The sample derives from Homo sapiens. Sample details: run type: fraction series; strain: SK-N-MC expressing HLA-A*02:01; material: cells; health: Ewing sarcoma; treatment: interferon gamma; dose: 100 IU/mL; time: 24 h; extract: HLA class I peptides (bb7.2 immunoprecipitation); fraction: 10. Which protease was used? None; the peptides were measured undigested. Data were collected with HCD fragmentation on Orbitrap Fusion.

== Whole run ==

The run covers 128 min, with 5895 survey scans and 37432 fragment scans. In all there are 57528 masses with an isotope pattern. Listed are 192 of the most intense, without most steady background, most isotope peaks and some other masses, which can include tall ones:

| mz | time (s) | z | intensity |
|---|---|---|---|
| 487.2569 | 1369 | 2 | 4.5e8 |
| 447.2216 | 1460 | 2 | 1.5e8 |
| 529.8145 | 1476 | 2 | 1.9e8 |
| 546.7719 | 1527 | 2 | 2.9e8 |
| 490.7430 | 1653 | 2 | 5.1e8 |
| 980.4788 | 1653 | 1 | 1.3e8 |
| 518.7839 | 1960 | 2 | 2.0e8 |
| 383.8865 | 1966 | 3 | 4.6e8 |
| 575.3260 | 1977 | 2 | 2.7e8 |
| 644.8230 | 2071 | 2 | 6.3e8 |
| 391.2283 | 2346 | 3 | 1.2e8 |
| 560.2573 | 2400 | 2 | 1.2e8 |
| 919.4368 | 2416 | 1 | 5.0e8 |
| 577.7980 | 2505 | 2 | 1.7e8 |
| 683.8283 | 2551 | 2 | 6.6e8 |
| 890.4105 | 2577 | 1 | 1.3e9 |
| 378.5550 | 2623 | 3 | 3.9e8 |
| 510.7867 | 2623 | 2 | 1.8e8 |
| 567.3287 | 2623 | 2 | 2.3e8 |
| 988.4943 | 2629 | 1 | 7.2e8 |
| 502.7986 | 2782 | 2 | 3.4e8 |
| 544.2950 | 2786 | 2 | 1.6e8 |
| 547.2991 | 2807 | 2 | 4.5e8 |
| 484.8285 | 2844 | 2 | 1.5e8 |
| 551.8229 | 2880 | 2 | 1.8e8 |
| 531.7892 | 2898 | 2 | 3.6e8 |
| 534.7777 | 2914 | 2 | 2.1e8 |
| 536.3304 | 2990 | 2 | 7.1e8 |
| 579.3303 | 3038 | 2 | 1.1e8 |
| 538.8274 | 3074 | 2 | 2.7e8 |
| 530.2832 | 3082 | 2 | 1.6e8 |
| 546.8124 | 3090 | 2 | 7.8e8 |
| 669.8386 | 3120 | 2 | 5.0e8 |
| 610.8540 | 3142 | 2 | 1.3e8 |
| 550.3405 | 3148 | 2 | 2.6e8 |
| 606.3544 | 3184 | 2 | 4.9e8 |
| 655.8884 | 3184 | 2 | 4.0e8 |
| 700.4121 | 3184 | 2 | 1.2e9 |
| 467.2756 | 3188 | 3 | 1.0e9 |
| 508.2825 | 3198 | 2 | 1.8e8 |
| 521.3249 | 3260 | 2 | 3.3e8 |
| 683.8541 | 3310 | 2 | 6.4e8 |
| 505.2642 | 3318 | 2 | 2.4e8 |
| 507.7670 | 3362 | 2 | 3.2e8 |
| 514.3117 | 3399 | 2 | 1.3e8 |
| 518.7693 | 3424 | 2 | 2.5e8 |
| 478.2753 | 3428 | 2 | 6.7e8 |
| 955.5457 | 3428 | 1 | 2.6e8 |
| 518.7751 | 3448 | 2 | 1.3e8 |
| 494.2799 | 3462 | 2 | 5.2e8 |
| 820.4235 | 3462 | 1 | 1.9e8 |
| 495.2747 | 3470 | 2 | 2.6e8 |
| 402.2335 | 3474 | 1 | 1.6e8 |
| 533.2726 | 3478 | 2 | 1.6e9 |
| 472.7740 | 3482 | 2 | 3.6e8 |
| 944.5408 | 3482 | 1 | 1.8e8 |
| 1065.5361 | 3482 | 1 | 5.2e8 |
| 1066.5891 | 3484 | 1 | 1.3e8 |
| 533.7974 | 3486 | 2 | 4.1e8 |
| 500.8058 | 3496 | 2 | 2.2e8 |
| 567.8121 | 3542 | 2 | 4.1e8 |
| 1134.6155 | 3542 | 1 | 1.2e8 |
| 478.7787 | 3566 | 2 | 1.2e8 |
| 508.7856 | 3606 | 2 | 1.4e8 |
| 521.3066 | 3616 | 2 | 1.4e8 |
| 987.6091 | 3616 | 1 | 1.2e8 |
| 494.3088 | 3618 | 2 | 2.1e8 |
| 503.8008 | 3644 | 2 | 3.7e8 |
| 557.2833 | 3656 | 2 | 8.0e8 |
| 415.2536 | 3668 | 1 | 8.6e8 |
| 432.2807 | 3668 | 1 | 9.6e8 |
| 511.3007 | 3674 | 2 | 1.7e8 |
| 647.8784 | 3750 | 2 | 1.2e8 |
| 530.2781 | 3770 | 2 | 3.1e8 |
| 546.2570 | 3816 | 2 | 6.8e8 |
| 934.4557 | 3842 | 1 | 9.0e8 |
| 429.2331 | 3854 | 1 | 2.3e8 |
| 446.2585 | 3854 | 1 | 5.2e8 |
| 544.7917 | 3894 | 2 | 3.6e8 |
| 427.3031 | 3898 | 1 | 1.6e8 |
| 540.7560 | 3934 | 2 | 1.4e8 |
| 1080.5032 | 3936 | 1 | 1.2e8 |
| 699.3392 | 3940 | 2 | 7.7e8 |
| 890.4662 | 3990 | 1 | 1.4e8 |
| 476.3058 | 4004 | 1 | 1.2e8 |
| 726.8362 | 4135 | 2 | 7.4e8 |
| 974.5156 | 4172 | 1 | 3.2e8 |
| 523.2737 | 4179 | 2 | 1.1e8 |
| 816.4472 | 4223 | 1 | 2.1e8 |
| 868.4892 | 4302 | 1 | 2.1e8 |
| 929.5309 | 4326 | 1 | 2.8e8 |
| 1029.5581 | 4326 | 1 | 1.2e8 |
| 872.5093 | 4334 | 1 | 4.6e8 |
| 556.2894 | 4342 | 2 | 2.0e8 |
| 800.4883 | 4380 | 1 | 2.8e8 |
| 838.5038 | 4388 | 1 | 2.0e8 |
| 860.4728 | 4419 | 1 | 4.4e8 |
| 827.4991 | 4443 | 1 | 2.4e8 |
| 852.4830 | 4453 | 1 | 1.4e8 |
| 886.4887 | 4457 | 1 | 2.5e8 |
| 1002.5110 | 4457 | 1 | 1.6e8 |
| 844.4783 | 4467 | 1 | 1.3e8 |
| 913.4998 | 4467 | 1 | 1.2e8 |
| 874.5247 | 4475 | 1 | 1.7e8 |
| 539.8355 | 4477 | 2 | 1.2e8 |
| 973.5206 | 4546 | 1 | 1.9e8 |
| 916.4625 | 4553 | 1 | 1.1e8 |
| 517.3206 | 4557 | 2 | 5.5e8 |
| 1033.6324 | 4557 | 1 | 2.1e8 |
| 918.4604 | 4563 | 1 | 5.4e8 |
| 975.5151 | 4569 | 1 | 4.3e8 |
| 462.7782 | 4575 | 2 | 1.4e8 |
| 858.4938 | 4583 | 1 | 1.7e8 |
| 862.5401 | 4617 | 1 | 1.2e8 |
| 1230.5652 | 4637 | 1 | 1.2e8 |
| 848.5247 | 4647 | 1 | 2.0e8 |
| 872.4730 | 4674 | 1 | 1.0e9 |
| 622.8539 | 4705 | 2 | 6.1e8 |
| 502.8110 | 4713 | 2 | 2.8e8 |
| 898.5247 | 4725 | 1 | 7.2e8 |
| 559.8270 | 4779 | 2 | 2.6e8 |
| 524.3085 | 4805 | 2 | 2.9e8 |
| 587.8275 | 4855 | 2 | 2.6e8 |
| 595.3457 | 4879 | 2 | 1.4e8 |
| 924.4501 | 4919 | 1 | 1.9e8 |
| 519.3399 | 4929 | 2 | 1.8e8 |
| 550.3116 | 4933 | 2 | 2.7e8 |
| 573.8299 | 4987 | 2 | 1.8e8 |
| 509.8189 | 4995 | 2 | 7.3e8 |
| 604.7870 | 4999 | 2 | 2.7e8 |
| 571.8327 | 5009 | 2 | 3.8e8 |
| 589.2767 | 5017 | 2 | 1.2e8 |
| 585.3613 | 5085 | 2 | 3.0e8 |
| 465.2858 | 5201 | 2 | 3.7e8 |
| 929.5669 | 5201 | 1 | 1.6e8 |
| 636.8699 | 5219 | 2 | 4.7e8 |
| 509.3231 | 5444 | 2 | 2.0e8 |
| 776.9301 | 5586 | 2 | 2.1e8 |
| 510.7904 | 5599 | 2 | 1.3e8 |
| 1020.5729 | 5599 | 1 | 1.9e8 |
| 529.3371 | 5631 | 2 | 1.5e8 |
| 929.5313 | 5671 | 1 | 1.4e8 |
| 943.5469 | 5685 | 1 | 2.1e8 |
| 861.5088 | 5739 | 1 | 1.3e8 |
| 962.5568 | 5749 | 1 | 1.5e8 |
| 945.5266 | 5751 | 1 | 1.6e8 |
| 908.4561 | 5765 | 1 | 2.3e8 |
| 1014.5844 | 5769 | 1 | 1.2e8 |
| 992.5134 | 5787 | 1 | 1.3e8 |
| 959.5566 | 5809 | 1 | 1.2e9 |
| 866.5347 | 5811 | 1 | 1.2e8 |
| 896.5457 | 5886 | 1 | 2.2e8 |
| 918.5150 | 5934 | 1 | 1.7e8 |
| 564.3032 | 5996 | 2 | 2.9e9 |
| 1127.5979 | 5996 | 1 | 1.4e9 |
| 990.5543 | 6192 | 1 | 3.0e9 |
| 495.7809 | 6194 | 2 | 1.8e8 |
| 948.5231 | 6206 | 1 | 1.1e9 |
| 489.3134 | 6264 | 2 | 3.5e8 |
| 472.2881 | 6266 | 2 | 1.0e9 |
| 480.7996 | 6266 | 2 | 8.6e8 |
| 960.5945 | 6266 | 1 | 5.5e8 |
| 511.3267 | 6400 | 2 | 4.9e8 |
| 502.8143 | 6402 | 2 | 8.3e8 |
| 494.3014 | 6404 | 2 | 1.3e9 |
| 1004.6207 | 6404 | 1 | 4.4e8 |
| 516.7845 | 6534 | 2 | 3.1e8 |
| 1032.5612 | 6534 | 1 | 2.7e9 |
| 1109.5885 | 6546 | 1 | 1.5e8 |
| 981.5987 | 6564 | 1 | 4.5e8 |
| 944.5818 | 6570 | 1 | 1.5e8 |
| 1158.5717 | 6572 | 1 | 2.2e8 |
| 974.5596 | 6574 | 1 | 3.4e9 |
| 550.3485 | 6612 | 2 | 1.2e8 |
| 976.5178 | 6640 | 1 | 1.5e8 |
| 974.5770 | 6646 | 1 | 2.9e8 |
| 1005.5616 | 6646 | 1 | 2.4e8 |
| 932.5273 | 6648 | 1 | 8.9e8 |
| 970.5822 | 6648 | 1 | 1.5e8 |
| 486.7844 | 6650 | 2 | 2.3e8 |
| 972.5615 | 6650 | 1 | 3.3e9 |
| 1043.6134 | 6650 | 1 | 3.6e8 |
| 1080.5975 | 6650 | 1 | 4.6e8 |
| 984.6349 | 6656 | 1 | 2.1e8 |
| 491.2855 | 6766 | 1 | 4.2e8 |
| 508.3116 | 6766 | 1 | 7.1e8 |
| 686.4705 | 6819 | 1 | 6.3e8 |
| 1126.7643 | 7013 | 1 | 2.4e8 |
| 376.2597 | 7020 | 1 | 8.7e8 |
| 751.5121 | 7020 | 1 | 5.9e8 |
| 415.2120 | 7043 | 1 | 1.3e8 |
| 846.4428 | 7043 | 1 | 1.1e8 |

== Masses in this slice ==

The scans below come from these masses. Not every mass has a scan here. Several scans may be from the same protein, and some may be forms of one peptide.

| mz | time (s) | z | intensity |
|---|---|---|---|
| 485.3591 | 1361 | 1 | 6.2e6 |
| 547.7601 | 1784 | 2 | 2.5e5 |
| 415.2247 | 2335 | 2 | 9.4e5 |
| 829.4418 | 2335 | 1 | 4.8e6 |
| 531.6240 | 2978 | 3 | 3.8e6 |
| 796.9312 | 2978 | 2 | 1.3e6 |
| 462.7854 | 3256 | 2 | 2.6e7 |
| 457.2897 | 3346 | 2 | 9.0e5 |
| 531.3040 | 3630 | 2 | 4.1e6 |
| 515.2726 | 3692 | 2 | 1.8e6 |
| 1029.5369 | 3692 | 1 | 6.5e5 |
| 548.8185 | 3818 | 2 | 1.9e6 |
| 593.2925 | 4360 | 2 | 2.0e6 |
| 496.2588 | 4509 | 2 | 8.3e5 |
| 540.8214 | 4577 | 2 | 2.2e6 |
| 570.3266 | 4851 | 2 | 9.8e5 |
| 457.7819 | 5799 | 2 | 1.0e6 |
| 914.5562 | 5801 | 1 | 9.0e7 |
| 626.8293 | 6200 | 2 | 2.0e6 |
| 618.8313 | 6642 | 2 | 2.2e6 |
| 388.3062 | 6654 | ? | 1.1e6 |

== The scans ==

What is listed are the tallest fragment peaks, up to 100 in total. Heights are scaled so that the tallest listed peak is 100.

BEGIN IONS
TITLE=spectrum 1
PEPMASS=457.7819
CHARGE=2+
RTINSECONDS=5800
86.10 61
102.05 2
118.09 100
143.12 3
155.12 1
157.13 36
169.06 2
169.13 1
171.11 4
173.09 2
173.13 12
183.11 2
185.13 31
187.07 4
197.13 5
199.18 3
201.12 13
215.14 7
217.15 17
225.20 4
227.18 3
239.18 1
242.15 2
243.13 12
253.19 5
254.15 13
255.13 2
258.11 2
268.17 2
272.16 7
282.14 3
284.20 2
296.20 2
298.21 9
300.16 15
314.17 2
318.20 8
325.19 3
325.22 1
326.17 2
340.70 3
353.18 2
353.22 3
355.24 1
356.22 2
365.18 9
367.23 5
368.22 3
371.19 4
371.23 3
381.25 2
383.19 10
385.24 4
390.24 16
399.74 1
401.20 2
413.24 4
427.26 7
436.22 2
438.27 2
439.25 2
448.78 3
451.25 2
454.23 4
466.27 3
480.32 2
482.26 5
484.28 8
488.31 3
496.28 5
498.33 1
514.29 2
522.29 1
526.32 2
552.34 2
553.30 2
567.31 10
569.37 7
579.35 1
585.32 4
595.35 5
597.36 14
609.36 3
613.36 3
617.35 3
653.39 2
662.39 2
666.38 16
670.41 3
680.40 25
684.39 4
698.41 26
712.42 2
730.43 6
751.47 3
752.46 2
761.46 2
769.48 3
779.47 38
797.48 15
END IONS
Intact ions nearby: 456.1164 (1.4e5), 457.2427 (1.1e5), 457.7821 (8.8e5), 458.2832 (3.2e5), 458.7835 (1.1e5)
Sequence: ALLEGLTVV (99%)
Explained peaks:
mz,ion
118.09,y1+
86.10,immonium L/I
779.47,b8-H2O+
157.13,a2+
185.13,b2+
698.41,b7+
680.40,b7-H2O+
217.15,y2+
797.48,b8+
300.16,int LEG
597.36,b6+
201.12,int TV
254.15,int GLT-H2O
173.13,int TV-CO
243.13,int LE
298.21,b3+
318.20,y3+
484.28,b5+
215.14,int LT
569.37,a6+
272.16,int GLT
427.26,b4+
730.43,y7+
197.13,int LT-H2O
187.07,int EG
413.24,int LLEG
171.11,int GL
670.41,a7+
143.12,int GL-CO
448.78,prec-H2O++
199.18,int LL-CO
769.48,a8+
282.14,int LEG-H2O
227.18,int LL
466.27,b5-H2O+
617.35,y6+
371.23,int GLTV
488.31,y5+
401.20,int EGLT
183.11,int TV-H2O
712.42,y7-H2O+
169.06,int EG-H2O
102.05,immonium E
356.22,int LLE
579.35,b6-H2O+

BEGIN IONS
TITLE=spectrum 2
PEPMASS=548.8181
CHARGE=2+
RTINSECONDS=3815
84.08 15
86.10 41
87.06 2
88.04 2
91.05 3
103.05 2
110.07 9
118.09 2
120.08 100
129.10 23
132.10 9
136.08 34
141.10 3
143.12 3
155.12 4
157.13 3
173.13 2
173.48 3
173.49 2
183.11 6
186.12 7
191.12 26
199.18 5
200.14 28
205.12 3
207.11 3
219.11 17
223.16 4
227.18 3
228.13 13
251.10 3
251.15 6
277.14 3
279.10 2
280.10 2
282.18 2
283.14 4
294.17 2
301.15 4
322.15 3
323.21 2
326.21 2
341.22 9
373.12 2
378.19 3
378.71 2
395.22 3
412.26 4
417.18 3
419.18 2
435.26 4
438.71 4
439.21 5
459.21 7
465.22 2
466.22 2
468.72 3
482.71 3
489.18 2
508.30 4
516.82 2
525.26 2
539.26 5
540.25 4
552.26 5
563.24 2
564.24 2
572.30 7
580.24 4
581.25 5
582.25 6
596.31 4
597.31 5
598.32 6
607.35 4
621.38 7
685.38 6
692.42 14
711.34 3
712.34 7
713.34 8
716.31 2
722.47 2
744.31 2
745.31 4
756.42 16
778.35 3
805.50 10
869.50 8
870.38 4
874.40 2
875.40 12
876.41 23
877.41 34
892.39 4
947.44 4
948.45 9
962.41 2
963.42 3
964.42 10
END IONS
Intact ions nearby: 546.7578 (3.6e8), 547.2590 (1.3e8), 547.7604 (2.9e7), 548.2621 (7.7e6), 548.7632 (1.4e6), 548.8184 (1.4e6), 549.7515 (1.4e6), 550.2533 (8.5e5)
Sequence: NLLALIHRM[Oxidation] (99%)
Explained peaks:
mz,ion
86.10,immonium L/I
200.14,a2+
756.42,y6+
692.42,y6-CH4SO+
228.13,b2+
805.50,y7-CH4SO+
341.22,b3+
110.07,immonium H
869.50,y7+
572.30,y4+
459.21,y3+
621.38,y5-CH4SO+
685.38,y5+
412.26,b4+
508.30,y4-CH4SO+
435.26,y7++
395.22,y3-CH4SO+
322.15,y2+
516.82,prec-CH4SO++
87.06,a1+
323.21,b3-H2O+
378.71,y6++

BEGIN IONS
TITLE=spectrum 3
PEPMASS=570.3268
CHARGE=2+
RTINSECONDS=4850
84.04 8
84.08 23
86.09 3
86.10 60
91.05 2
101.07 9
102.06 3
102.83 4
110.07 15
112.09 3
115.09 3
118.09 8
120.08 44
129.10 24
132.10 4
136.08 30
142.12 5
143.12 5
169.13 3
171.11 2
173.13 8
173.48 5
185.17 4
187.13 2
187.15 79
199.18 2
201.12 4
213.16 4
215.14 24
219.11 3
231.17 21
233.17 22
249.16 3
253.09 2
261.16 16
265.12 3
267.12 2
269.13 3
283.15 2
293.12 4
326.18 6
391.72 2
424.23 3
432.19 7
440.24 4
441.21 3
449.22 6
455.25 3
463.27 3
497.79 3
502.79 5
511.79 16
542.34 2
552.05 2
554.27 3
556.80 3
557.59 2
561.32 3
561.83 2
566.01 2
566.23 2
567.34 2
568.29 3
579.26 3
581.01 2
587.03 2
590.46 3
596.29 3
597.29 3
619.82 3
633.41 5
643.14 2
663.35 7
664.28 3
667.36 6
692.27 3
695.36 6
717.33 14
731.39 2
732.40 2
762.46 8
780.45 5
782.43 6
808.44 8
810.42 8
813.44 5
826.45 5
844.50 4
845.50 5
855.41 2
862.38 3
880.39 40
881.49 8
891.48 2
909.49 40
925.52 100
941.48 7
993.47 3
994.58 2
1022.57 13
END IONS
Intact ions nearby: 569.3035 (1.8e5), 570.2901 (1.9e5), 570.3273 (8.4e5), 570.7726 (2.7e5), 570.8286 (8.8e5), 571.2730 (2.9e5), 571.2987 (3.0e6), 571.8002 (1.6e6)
Sequence: TIYERFVLV (99%)
Explained peaks:
mz,ion
925.52,y7+
187.15,a2+
86.10,immonium L/I
120.08,immonium F
909.49,b7+
136.08,immonium Y
215.14,b2+
231.17,y2+
511.79,b8++
1022.57,b8+
810.42,b6+
881.49,a7+
762.46,y6+
84.04,immonium E-H2O
118.09,y1+
663.35,b5+
449.22,int YER
782.43,a6+
502.79,b8-H2O++
633.41,y5+
293.12,int YE
213.16,y2-H2O+
455.25,b7++
265.12,int YE-CO
596.29,int YERF
463.27,y7++
112.09,immonium R-NH3
102.06,immonium E
994.58,a8+
891.48,b7-H2O+
Likely interfering peptide: FLYFEDHGL, 2+, precursor 570.77. Ions: y1+ 132.10, b2+ 261.16, y3+ 326.18, b3+ 424.23, y4+ 441.21, y6+ 717.33, y7+ 880.39, y8+ 993.47

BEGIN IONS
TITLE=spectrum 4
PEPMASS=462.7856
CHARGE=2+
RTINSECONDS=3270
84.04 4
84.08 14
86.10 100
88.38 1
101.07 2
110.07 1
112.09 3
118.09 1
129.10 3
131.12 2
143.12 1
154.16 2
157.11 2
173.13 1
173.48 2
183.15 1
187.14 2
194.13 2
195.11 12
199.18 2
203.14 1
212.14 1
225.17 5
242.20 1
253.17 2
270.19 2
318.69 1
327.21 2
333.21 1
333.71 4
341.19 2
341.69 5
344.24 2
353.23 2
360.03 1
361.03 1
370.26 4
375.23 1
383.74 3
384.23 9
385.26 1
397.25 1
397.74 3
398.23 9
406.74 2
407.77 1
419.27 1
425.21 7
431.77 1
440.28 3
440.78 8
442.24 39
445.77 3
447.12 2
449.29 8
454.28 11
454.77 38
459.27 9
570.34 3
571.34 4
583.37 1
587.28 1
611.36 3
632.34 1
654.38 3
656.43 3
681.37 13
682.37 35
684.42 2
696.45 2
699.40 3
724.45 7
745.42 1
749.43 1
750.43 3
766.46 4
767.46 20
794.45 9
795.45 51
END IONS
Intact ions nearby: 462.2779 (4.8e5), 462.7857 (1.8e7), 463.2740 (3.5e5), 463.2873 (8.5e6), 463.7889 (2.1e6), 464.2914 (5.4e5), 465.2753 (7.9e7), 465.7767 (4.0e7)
Sequence: RIGQGVPVV (35%) or other (65%)
Explained peaks:
mz,ion
86.10,immonium L/I
84.04,immonium Q-NH3
611.36,b6+
112.09,immonium R-NH3
327.21,b3+
270.19,b2+
101.07,immonium Q
253.17,b2-NH3+
583.37,a6+
118.09,y1+
242.20,a2+

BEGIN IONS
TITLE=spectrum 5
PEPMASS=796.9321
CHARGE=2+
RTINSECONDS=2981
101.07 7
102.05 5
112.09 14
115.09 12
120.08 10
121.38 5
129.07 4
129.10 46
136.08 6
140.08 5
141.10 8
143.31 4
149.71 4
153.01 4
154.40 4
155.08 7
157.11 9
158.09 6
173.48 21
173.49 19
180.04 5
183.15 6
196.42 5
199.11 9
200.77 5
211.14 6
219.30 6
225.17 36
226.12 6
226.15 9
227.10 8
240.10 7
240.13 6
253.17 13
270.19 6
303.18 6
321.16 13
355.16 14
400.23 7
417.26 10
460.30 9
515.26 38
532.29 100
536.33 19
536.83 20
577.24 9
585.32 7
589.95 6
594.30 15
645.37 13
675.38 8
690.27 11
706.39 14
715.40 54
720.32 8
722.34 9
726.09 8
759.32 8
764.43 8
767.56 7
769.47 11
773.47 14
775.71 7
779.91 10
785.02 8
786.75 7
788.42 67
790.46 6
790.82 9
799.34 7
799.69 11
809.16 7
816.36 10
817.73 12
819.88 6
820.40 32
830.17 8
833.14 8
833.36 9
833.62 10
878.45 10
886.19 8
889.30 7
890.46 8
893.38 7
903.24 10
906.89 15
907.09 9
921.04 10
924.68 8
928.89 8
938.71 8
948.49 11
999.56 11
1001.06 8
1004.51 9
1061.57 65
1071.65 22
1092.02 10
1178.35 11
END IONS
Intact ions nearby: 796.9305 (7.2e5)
Sequence: RLFDIKPEQQRY (99%)
Explained peaks:
mz,ion
532.29,b4+
788.42,prec-NH3++
1061.57,y8+
515.26,b4-NH3+
820.40,y6+
594.30,y4+
773.47,b6+
355.16,int PEQ
706.39,b11++
112.09,immonium R-NH3
645.37,b5+
253.17,b2-NH3+
321.16,y2-NH3+
999.56,b8+
948.49,y7+
417.26,b3+
120.08,immonium F
400.23,b3-NH3+
101.07,immonium Q
270.19,b2+
136.08,immonium Y
102.05,immonium E

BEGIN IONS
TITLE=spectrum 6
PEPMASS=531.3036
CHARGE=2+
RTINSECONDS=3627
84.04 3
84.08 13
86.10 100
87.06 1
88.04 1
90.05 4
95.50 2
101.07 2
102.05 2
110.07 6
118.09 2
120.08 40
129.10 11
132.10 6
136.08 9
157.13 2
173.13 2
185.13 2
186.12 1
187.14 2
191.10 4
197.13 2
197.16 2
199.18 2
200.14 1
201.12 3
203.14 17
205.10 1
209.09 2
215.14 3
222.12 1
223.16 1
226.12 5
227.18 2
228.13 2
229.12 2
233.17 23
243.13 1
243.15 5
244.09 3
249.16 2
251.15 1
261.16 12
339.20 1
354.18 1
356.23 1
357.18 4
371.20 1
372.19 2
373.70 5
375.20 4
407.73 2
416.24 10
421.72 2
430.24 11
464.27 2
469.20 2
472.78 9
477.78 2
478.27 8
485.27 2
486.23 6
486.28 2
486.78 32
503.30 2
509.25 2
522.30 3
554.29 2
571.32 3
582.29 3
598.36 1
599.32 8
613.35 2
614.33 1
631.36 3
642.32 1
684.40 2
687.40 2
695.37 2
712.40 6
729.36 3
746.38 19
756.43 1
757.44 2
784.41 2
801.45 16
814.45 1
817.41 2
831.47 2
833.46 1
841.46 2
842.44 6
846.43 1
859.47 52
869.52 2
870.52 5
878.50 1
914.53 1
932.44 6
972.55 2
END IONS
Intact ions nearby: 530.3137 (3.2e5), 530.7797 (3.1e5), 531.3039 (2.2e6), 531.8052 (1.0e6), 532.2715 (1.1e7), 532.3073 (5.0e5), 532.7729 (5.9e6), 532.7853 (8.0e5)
Sequence: FLNKQDLLA (99%)
Explained peaks:
mz,ion
86.10,immonium L/I
859.47,b7+
120.08,immonium F
486.78,b8++
233.17,a2+
746.38,b6+
203.14,y2+
801.45,y7+
84.08,immonium K-NH3
261.16,b2+
430.24,b7++
478.27,b8-NH3++
842.44,b7-NH3+
486.23,int NKQD
243.15,int NK
373.70,b6++
90.05,y1+
357.18,int QDL
375.20,b3+
201.12,int DL-CO
729.36,b6-NH3+
84.04,immonium Q-NH3
631.36,b5+
244.09,int QD
522.30,prec-H2O++
687.40,y6+
485.27,int KQDL
199.18,int LL-CO
972.55,b8+
229.12,int DL
613.35,b5-H2O+
228.13,int LN
831.47,a7+
503.30,b4+
101.07,immonium Q
477.78,b8-H2O++
227.18,int LL
372.19,int KQD
421.72,b7-NH3++
841.46,b7-H2O+
185.13,y2-H2O+
371.20,int NKQ
87.06,immonium N
914.53,y8+
88.04,immonium D
356.23,int LNK
614.33,b5-NH3+
200.14,int LN-CO

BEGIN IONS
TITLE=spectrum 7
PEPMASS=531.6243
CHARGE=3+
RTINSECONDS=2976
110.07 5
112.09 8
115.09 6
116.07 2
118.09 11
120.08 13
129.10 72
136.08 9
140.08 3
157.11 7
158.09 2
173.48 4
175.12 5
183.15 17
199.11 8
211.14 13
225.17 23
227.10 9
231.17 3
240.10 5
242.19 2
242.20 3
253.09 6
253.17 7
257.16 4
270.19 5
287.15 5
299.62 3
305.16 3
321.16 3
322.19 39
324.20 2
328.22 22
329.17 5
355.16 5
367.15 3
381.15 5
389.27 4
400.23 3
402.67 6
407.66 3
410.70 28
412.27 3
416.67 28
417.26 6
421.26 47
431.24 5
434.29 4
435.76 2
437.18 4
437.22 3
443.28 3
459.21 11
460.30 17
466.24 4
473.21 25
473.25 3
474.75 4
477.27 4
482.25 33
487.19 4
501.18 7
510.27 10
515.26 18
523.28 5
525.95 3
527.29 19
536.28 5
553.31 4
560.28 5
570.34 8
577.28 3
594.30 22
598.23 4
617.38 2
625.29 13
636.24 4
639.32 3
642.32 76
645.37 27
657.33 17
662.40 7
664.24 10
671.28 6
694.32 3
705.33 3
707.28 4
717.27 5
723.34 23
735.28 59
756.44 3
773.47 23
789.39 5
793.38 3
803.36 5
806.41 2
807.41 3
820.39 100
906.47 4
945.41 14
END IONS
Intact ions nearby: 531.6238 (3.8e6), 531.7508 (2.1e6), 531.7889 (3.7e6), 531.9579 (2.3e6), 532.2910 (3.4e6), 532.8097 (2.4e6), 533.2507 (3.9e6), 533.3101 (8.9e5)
The same neutral mass as scan 5, at another charge and at about the same time. The peaks in common include that scan's b2+, b3+, b5+, b6+, y4+ and y6+.
Sequence: RLFDIKPEQQRY (99%)
Explained peaks:
mz,ion
820.39,y6+
410.70,y6++
645.37,b5+
773.47,b6+
723.34,y5+
594.30,y4+
515.26,b4-NH3+
120.08,immonium F
136.08,immonium Y
112.09,immonium R-NH3
253.17,b2-NH3+
417.26,b3+
803.36,y6-NH3+
355.16,int PEQ
270.19,b2+
466.24,y3+
389.27,a3+
474.75,y7++
639.32,int PEQQR
400.23,b3-NH3+
705.33,y5-H2O+
321.16,y2-NH3+
756.44,b6-NH3+
577.28,y4-NH3+
525.95,prec-NH3+++
242.20,a2+
435.76,b7++
617.38,a5+
Likely interfering peptide: RLAADDFRV, 2+, precursor 531.79. Ions: y1+ 118.09, b4+ 412.27, y3+ 421.26, b5+ 527.29, y4+ 536.28, b6+ 642.32, b7+ 789.39, y7+ 793.38, y8+ 906.47

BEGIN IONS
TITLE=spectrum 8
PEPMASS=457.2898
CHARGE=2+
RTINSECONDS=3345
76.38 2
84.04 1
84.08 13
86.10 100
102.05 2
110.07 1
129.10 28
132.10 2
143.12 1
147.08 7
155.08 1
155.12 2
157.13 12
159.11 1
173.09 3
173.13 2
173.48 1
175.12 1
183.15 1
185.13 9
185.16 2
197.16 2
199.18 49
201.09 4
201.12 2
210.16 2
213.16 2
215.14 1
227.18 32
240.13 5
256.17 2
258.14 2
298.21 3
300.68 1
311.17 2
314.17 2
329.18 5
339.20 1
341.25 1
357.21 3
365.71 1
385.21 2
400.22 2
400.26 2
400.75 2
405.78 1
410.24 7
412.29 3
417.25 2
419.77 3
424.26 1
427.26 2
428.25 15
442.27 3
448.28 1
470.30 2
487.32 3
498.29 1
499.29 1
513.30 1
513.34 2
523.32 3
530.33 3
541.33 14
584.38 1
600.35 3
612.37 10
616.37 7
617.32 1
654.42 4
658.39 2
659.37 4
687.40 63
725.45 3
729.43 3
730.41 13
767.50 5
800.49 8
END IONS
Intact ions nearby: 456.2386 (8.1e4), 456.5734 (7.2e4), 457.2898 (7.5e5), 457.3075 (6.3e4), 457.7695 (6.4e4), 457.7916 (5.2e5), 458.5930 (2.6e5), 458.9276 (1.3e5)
Sequence: LLAEKVLAG (99%)
Explained peaks:
mz,ion
86.10,immonium L/I
687.40,y7+
199.18,a2+
227.18,b2+
428.25,int AEKV
84.08,immonium K-NH3
157.13,int LA-CO
185.13,int LA
800.49,y8+
616.37,y6+
147.08,y2+
767.50,b7+
240.13,int EK-H2O
329.18,int AEK
654.42,b6+
201.09,int AE
412.29,int KVLA
487.32,y5+
357.21,int EKV
298.21,b3+
442.27,int LAEK
173.09,int AE-CO
419.77,b8++
213.16,int VL
400.75,y8++
258.14,int EK
311.17,int AEK-H2O
427.26,b4+
470.30,y5-NH3+
102.05,immonium E
185.16,int VL-CO
314.17,int LAE
339.20,int EKV-H2O
84.04,immonium E-H2O
341.25,int KVL
448.28,prec-H2O++

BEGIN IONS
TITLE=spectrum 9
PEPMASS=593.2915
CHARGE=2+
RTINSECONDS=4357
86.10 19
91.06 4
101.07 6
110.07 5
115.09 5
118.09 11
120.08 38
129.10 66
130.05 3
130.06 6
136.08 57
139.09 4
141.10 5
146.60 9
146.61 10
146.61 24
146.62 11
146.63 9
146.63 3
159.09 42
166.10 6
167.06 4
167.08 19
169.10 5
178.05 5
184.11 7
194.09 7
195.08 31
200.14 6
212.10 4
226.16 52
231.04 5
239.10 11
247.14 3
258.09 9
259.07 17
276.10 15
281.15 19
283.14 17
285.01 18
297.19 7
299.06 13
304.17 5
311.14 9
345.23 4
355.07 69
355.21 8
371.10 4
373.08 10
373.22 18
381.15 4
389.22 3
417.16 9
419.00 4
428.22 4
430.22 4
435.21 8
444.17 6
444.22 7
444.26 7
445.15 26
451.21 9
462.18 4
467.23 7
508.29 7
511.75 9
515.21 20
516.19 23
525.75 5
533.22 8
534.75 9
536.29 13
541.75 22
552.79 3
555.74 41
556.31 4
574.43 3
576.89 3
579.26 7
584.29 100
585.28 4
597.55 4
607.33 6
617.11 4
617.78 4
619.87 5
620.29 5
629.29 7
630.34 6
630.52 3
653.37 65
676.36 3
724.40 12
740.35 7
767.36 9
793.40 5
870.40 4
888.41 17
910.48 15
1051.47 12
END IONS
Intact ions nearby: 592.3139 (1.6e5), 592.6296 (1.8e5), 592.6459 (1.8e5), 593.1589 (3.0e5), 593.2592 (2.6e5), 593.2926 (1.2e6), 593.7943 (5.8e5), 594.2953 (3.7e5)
Sequence: QM[Oxidation]WAPKFYV (99%)
Explained peaks:
mz,ion
584.29,prec-H2O++
653.37,y5+
136.08,immonium Y
226.16,int PK
159.09,immonium W
120.08,immonium F
445.15,b3-NH3+
516.19,b4-NH3+
515.21,b4-H2O+
281.15,y2+
373.22,int PKF
259.07,b2-NH3+
283.14,int FY-CO
888.41,b7-NH3+
276.10,b2+
910.48,y7+
536.29,int PKFY
724.40,y6+
1051.47,b8-NH3+
118.09,y1+
311.14,int FY
258.09,b2-H2O+
534.75,b8++
533.22,b4+
297.19,int APK
444.22,b7-H2O++
444.26,int APKF
740.35,b6-H2O+
101.07,a1+
444.17,b3-H2O+
525.75,b8-H2O++
141.10,int AP-CO
169.10,int AP
556.31,y4+
428.22,y3+
212.10,b2-CH4SO+
462.18,b3+

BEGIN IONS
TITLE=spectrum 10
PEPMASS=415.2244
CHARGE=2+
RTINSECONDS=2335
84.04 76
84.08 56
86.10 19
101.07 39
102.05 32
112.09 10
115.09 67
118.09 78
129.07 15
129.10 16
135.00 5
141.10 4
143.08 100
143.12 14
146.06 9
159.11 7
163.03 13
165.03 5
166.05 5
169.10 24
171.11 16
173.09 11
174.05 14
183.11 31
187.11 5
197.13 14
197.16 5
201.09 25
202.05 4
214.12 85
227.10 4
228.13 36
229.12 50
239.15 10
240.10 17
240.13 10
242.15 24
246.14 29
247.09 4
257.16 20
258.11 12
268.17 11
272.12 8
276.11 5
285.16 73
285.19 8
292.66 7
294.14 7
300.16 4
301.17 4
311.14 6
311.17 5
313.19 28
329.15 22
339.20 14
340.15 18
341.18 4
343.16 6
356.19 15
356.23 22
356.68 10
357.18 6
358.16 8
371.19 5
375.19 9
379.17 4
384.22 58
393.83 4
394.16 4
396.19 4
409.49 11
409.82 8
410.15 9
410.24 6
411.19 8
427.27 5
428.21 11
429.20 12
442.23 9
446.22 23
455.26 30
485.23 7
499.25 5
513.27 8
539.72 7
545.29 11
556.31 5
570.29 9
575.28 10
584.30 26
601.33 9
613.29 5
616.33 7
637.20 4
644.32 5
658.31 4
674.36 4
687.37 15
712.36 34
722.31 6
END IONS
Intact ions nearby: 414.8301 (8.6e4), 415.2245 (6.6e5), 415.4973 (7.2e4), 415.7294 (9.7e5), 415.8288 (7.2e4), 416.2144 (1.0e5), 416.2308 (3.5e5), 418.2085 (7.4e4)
Sequence: AAAAVAEQV (99%)
Explained peaks:
mz,ion
143.08,b2+
214.12,b3+
118.09,y1+
84.04,immonium E-H2O
285.16,b4+
115.09,a2+
384.22,b5+
229.12,y2-NH3+
101.07,immonium Q
228.13,y2-H2O+
712.36,b8+
102.05,immonium E
455.26,b6+
246.14,y2+
313.19,int AAAV
584.30,b7+
201.09,int AE
242.15,int AAV
446.22,y4+
329.15,int AEQ
356.23,a5+
257.16,a4+
240.10,int EQ-H2O
171.11,int AV
687.37,y7+
143.12,int AV-CO
258.11,int EQ
429.20,y4-NH3+
173.09,int AE-CO
545.29,y5+
428.21,y4-H2O+
375.19,y3+
358.16,y3-NH3+
616.33,y6+
357.18,y3-H2O+
311.14,int AEQ-H2O
371.19,int AVAE
427.27,a6+
556.31,a7+
300.16,int VAE

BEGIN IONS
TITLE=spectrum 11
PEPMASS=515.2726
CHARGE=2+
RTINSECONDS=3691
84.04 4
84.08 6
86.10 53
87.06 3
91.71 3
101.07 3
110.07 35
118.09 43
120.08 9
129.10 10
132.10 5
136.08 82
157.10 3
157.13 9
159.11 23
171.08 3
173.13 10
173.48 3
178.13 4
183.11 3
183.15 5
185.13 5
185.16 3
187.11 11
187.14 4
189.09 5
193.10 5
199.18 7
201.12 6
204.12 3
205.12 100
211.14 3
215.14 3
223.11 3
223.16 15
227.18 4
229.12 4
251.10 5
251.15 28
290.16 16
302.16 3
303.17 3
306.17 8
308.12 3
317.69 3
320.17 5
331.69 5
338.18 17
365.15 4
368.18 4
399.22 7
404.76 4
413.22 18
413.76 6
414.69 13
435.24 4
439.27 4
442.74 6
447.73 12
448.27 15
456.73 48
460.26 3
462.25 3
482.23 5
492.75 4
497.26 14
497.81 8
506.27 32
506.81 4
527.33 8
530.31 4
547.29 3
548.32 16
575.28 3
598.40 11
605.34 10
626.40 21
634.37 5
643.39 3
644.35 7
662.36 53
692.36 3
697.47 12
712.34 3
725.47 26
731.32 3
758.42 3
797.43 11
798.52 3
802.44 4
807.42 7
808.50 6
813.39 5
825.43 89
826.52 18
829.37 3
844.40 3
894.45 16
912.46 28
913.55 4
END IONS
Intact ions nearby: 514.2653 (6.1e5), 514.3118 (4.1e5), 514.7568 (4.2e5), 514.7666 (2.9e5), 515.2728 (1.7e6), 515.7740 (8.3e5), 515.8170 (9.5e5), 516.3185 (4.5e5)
Sequence: HLSPLGGYSV (99%)
Explained peaks:
mz,ion
205.12,y2+
825.43,b8+
136.08,immonium Y
86.10,immonium L/I
662.36,b7+
456.73,b9++
118.09,y1+
110.07,immonium H
506.27,prec-H2O++
251.15,b2+
912.46,b9+
413.22,b8++
338.18,b3+
894.45,b9-H2O+
548.32,b5+
223.16,a2+
447.73,b9-H2O++
187.11,y2-H2O+
797.43,a8+
173.13,int LS-CO
605.34,b6+
644.35,b7-H2O+
807.42,b8-H2O+
201.12,int LS
183.15,int PL-CO
331.69,b7++
482.23,y5+
251.10,int YS
634.37,a7+
320.17,b3-H2O+
368.18,y3+
435.24,b4+
530.31,b5-H2O+
365.15,int GGYS
692.36,y7+
303.17,b6++
223.11,int YS-CO
211.14,int PL
308.12,int GYS
183.11,int LS-H2O
575.28,int PLGGYS

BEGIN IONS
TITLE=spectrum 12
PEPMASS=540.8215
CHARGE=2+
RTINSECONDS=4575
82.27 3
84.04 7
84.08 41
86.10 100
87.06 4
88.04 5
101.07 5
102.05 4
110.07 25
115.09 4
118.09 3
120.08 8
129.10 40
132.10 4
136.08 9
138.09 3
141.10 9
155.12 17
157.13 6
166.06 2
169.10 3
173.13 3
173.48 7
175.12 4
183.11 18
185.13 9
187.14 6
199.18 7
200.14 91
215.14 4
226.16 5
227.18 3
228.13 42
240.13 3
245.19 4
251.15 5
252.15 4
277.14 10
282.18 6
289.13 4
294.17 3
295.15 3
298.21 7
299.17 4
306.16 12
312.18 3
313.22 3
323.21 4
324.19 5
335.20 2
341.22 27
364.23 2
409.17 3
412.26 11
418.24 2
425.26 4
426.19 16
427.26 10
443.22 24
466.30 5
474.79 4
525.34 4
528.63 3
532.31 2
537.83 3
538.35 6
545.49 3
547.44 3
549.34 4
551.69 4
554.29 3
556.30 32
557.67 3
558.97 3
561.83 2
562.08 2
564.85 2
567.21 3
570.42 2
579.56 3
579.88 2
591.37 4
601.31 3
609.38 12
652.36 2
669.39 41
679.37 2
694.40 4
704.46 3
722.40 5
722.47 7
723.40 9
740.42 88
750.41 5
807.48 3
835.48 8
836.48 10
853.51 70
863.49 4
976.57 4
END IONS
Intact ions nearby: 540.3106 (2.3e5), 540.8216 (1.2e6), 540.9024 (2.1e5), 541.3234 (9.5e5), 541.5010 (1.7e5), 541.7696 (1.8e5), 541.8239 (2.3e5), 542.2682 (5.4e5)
Compared with scan 2, this peptide measures about 15.99 Da lighter. Recurring here: that scan's b2+, b3+ and b4+. Shifted by that mass: scan 2's y2+ to 306.16, y3+ to 443.22, y4+ to 556.30, y5+ to 669.39, y6+ to 740.42.
Sequence: NLLALIHRM (99%)
Explained peaks:
mz,ion
86.10,immonium L/I
200.14,a2+
740.42,y6+
853.51,y7+
228.13,b2+
669.39,y5+
556.30,y4+
341.22,b3+
110.07,immonium H
443.22,y3+
426.19,y3-NH3+
306.16,y2+
412.26,b4+
427.26,y7++
836.48,y7-NH3+
185.13,int LA
723.40,y6-NH3+
298.21,int LLA
199.18,int LL-CO
157.13,int LA-CO
251.15,int IH
466.30,b8++
324.19,b3-NH3+
87.06,a1+
525.34,b5+
323.21,b3-H2O+
289.13,y2-NH3+
313.22,a3+
294.17,int HR
227.18,int LL
532.31,prec-NH3++
652.36,y5-NH3+
335.20,y5++
364.23,int LIH

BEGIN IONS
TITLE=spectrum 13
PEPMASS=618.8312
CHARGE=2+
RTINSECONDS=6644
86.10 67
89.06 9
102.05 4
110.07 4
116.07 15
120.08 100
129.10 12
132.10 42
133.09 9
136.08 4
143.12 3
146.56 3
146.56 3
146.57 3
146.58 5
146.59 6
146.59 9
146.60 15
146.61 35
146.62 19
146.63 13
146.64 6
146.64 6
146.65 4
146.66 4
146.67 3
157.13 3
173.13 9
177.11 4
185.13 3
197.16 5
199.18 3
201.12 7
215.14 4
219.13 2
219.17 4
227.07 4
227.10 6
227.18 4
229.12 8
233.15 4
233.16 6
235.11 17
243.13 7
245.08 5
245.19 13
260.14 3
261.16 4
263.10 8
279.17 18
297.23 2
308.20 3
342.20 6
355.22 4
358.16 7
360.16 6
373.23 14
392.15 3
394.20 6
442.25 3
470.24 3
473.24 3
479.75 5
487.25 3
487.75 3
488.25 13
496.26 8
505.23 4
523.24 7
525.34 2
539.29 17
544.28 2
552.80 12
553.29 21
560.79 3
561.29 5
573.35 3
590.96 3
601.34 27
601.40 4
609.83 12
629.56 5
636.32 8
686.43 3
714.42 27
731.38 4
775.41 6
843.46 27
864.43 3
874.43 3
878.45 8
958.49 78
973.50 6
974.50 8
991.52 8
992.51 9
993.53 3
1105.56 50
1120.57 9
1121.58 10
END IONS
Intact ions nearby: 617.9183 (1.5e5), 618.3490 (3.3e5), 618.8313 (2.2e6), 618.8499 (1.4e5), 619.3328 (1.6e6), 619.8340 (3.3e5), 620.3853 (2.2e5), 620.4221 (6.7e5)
Sequence: KMLDLLEDFL (99%)
Explained peaks:
mz,ion
120.08,immonium F
958.49,b8+
86.10,immonium L/I
1105.56,b9+
132.10,y1+
843.46,b7+
601.34,b5+
714.42,b6+
553.29,b9++
279.17,y2+
235.11,int DF-CO
373.23,b3+
488.25,b4+
609.83,prec-H2O++
263.10,int DF
229.12,int LD
636.32,y5+
358.16,int LED
201.12,int LD-CO
243.13,int LE
523.24,y4+
360.16,int MLD
342.20,int LDL
394.20,y3+
245.08,int ED
479.75,b8++
102.05,immonium E
215.14,int LE-CO
505.23,y4-H2O+
227.18,int LL
227.07,int ED-H2O
261.16,y2-H2O+
355.22,b3-H2O+
470.24,b4-H2O+
686.43,a6+
260.14,b2+
199.18,int LL-CO
864.43,y7+
392.15,int EDF
473.24,int MLDL
573.35,a5+
544.28,b9-H2O++

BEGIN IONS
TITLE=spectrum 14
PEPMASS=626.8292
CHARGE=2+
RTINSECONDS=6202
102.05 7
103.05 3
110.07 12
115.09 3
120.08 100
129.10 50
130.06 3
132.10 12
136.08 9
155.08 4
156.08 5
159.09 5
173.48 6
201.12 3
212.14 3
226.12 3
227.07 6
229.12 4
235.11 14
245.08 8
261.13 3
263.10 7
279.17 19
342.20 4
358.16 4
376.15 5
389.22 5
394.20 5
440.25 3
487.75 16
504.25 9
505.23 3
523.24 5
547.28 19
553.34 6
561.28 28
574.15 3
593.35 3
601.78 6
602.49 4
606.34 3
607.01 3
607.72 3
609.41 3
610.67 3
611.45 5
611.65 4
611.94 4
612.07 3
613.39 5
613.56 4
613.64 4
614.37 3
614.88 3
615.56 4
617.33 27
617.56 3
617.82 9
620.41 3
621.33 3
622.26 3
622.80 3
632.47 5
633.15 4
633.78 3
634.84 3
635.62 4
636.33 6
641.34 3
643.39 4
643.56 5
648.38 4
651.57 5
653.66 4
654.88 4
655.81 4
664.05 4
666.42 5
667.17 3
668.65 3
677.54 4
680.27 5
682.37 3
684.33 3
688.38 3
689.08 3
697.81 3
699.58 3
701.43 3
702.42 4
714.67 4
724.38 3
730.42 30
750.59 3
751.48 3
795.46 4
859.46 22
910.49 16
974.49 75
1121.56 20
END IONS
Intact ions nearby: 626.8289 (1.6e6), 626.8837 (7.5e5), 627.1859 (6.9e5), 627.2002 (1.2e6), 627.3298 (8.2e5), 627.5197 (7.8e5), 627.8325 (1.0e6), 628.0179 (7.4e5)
Relative to scan 13, the neutral mass is about 16.00 Da heavier. The peaks in common include scan 13's y1+, y2+, y3+, y4+ and y5+. Shifted by that mass: that scan's b3+ to 389.22, b4+ to 504.25, b5+ to 617.33, b6+ to 730.42, b7+ to 859.46.
Sequence: KM[Oxidation]LDLLEDFL (99%)
Explained peaks:
mz,ion
120.08,immonium F
974.49,b8+
730.42,b6+
561.28,b9++
617.33,b5+
859.46,b7+
1121.56,b9+
279.17,y2+
910.49,b8-CH4SO+
487.75,b8++
235.11,int DF-CO
132.10,y1+
504.25,b4+
617.82,prec-H2O++
245.08,int ED
102.05,immonium E
263.10,int DF
227.07,int ED-H2O
553.34,b5-CH4SO+
636.33,y5+
523.24,y4+
389.22,b3+
666.42,b6-CH4SO+
394.20,y3+
376.15,int M[Oxidation]LD
795.46,b7-CH4SO+
342.20,int LDL
358.16,int LED
702.42,a6+
229.12,int LD
440.25,b4-CH4SO+
261.13,int M[Oxidation]L
505.23,y4-H2O+
212.14,b2-CH4SO+
201.12,int LD-CO

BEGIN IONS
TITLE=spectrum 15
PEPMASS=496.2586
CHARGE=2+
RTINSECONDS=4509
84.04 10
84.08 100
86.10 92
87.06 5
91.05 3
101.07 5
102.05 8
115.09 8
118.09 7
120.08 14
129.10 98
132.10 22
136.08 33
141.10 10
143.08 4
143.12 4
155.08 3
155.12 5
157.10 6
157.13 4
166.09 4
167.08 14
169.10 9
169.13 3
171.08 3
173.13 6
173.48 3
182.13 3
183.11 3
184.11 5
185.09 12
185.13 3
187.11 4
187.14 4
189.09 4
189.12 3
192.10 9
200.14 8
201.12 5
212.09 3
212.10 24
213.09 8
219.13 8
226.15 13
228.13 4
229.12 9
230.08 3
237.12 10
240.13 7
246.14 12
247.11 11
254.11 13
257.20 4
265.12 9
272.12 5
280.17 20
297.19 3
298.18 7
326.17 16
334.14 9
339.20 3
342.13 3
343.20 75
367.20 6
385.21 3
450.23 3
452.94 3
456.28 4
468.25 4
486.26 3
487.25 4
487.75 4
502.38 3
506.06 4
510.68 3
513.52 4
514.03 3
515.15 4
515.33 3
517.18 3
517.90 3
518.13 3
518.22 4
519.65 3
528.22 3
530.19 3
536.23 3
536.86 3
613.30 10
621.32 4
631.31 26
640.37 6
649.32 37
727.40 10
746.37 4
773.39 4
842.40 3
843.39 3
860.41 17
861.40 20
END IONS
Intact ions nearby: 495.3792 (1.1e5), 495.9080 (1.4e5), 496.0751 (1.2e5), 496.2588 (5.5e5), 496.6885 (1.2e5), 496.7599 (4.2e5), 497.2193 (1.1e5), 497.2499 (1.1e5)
Sequence: YTSPSLPNI (99%)
Explained peaks:
mz,ion
86.10,immonium L/I
343.20,y3+
649.32,b6+
136.08,immonium Y
631.31,b6-H2O+
212.10,int PN
132.10,y1+
280.17,int PSL-H2O
860.41,b8+
326.17,y3-NH3+
167.08,int SP-H2O
254.11,int SPS-H2O
185.09,int SP
246.14,y2+
247.11,b2-H2O+
237.12,a2+
727.40,y7+
265.12,b2+
229.12,y2-NH3+
334.14,b3-H2O+
298.18,int PSL
640.37,y6+
173.13,int SL-CO
157.10,int SP-CO
201.12,int SL
272.12,int SPS
87.06,immonium N
184.11,int PN-CO
518.22,b5-H2O+
621.32,a6+
456.28,y4+
487.25,prec-H2O++
746.37,b7+
228.13,y2-H2O+
487.75,prec-NH3++
189.09,int TS
171.08,int TS-H2O
183.11,int SL-H2O
385.21,int SPSL
536.23,b5+
842.40,b8-H2O+
843.39,b8-NH3+

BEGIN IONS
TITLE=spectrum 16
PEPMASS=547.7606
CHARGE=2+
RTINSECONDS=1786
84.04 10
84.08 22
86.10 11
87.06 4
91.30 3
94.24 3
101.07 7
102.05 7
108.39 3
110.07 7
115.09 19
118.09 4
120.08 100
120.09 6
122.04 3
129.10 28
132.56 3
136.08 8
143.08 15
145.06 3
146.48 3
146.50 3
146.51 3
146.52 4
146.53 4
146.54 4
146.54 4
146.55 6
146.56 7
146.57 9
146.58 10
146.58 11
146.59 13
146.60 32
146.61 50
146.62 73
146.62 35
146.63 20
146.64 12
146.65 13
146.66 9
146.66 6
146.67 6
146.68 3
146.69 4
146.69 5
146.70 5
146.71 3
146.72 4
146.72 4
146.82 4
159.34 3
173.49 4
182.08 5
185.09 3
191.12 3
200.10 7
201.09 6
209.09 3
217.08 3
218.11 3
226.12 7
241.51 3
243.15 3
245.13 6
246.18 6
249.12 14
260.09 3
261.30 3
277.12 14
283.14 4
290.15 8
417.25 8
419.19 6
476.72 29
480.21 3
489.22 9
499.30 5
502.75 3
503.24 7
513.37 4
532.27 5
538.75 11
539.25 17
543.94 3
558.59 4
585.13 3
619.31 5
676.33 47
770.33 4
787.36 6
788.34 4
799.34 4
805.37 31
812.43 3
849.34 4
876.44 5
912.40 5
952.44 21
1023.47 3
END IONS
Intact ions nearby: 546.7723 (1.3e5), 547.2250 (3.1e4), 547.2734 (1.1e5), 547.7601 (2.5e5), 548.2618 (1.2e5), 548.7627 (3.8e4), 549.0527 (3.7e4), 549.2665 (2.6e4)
Sequence: AAFEGSDGNKV (99%)
Explained peaks:
mz,ion
120.08,immonium F
676.33,y7+
805.37,y8+
476.72,y9++
84.08,immonium K-NH3
952.44,y9+
115.09,a2+
539.25,prec-NH3++
143.08,b2+
538.75,prec-H2O++
84.04,immonium E-H2O
489.22,b10++
290.15,b3+
417.25,y4+
102.05,immonium E
246.18,y2+
787.36,y8-H2O+
419.19,b4+
532.27,y5+
619.31,y6+
118.09,y1+
849.34,b9+
788.34,y8-NH3+
87.06,immonium N
1023.47,y10+
480.21,b10-H2O++
260.09,int GSD

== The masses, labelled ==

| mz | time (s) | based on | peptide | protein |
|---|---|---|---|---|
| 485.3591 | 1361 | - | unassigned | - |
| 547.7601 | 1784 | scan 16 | AAFEGSDGNKV | U2SURP |
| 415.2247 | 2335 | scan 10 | AAAAVAEQV | CHD3 |
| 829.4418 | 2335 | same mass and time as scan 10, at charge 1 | AAAAVAEQV | CHD3 |
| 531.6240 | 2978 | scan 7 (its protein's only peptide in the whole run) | RLFDIKPEQQRY | POP4 (rests on one peptide) |
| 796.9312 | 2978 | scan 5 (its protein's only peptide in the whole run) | RLFDIKPEQQRY | POP4 (rests on one peptide) |
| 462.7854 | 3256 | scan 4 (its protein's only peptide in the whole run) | RIGQGVPVV (only a guess) | TRPM7, if the peptide is right (rests on one peptide) |
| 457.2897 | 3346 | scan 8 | LLAEKVLAG | GNAS |
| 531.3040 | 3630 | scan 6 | FLNKQDLLA | GNAS |
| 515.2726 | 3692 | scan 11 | HLSPLGGYSV | HDAC5 |
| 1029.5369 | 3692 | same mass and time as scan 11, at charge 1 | HLSPLGGYSV | HDAC5 |
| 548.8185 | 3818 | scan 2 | NLLALIHRM[Oxidation] | U2SURP |
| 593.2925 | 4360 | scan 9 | QM[Oxidation]WAPKFYV | CHD3 |
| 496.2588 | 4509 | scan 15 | YTSPSLPNI | HDAC5 (or a close relative) |
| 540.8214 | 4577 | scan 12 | NLLALIHRM | U2SURP |
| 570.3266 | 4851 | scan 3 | TIYERFVLV | CRNKL1 |
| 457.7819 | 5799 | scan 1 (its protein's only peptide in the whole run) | ALLEGLTVV | COPZ1 (rests on one peptide) |
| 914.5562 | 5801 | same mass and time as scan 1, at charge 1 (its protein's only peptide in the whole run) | ALLEGLTVV | COPZ1 (rests on one peptide) |
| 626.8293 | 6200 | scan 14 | KM[Oxidation]LDLLEDFL | CHD3 (or a close relative) |
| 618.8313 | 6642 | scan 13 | KMLDLLEDFL | CHD3 (or a close relative) |
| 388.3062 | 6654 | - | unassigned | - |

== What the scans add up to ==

- Scans 2, 12 and 16: 2 peptides of U2 snRNP-associated SURP motif-containing protein (U2SURP, O15042). These scans cover residues 122-132 and 426-434 of its 1029 residues.
- Scans 6 and 8: 2 peptides of Guanine nucleotide-binding protein G(s) subunit alpha isoforms short (GNAS, P63092). These scans cover residues 290-304 of its 394 residues.
- Scans 9, 10, 13 and 14: 3 peptides of Chromodomain-helicase-DNA-binding protein 3 (CHD3, Q12873). These scans cover residues 216-224, 805-813 and 1087-1096 of its 2000 residues. 1 of the peptides could also come from a close relative.
- Scans 11 and 15: 2 peptides of Histone deacetylase 5 (HDAC5, Q9UQL6). These scans cover residues 364-372 and 969-978 of its 1122 residues. 1 of the peptides could also come from a close relative.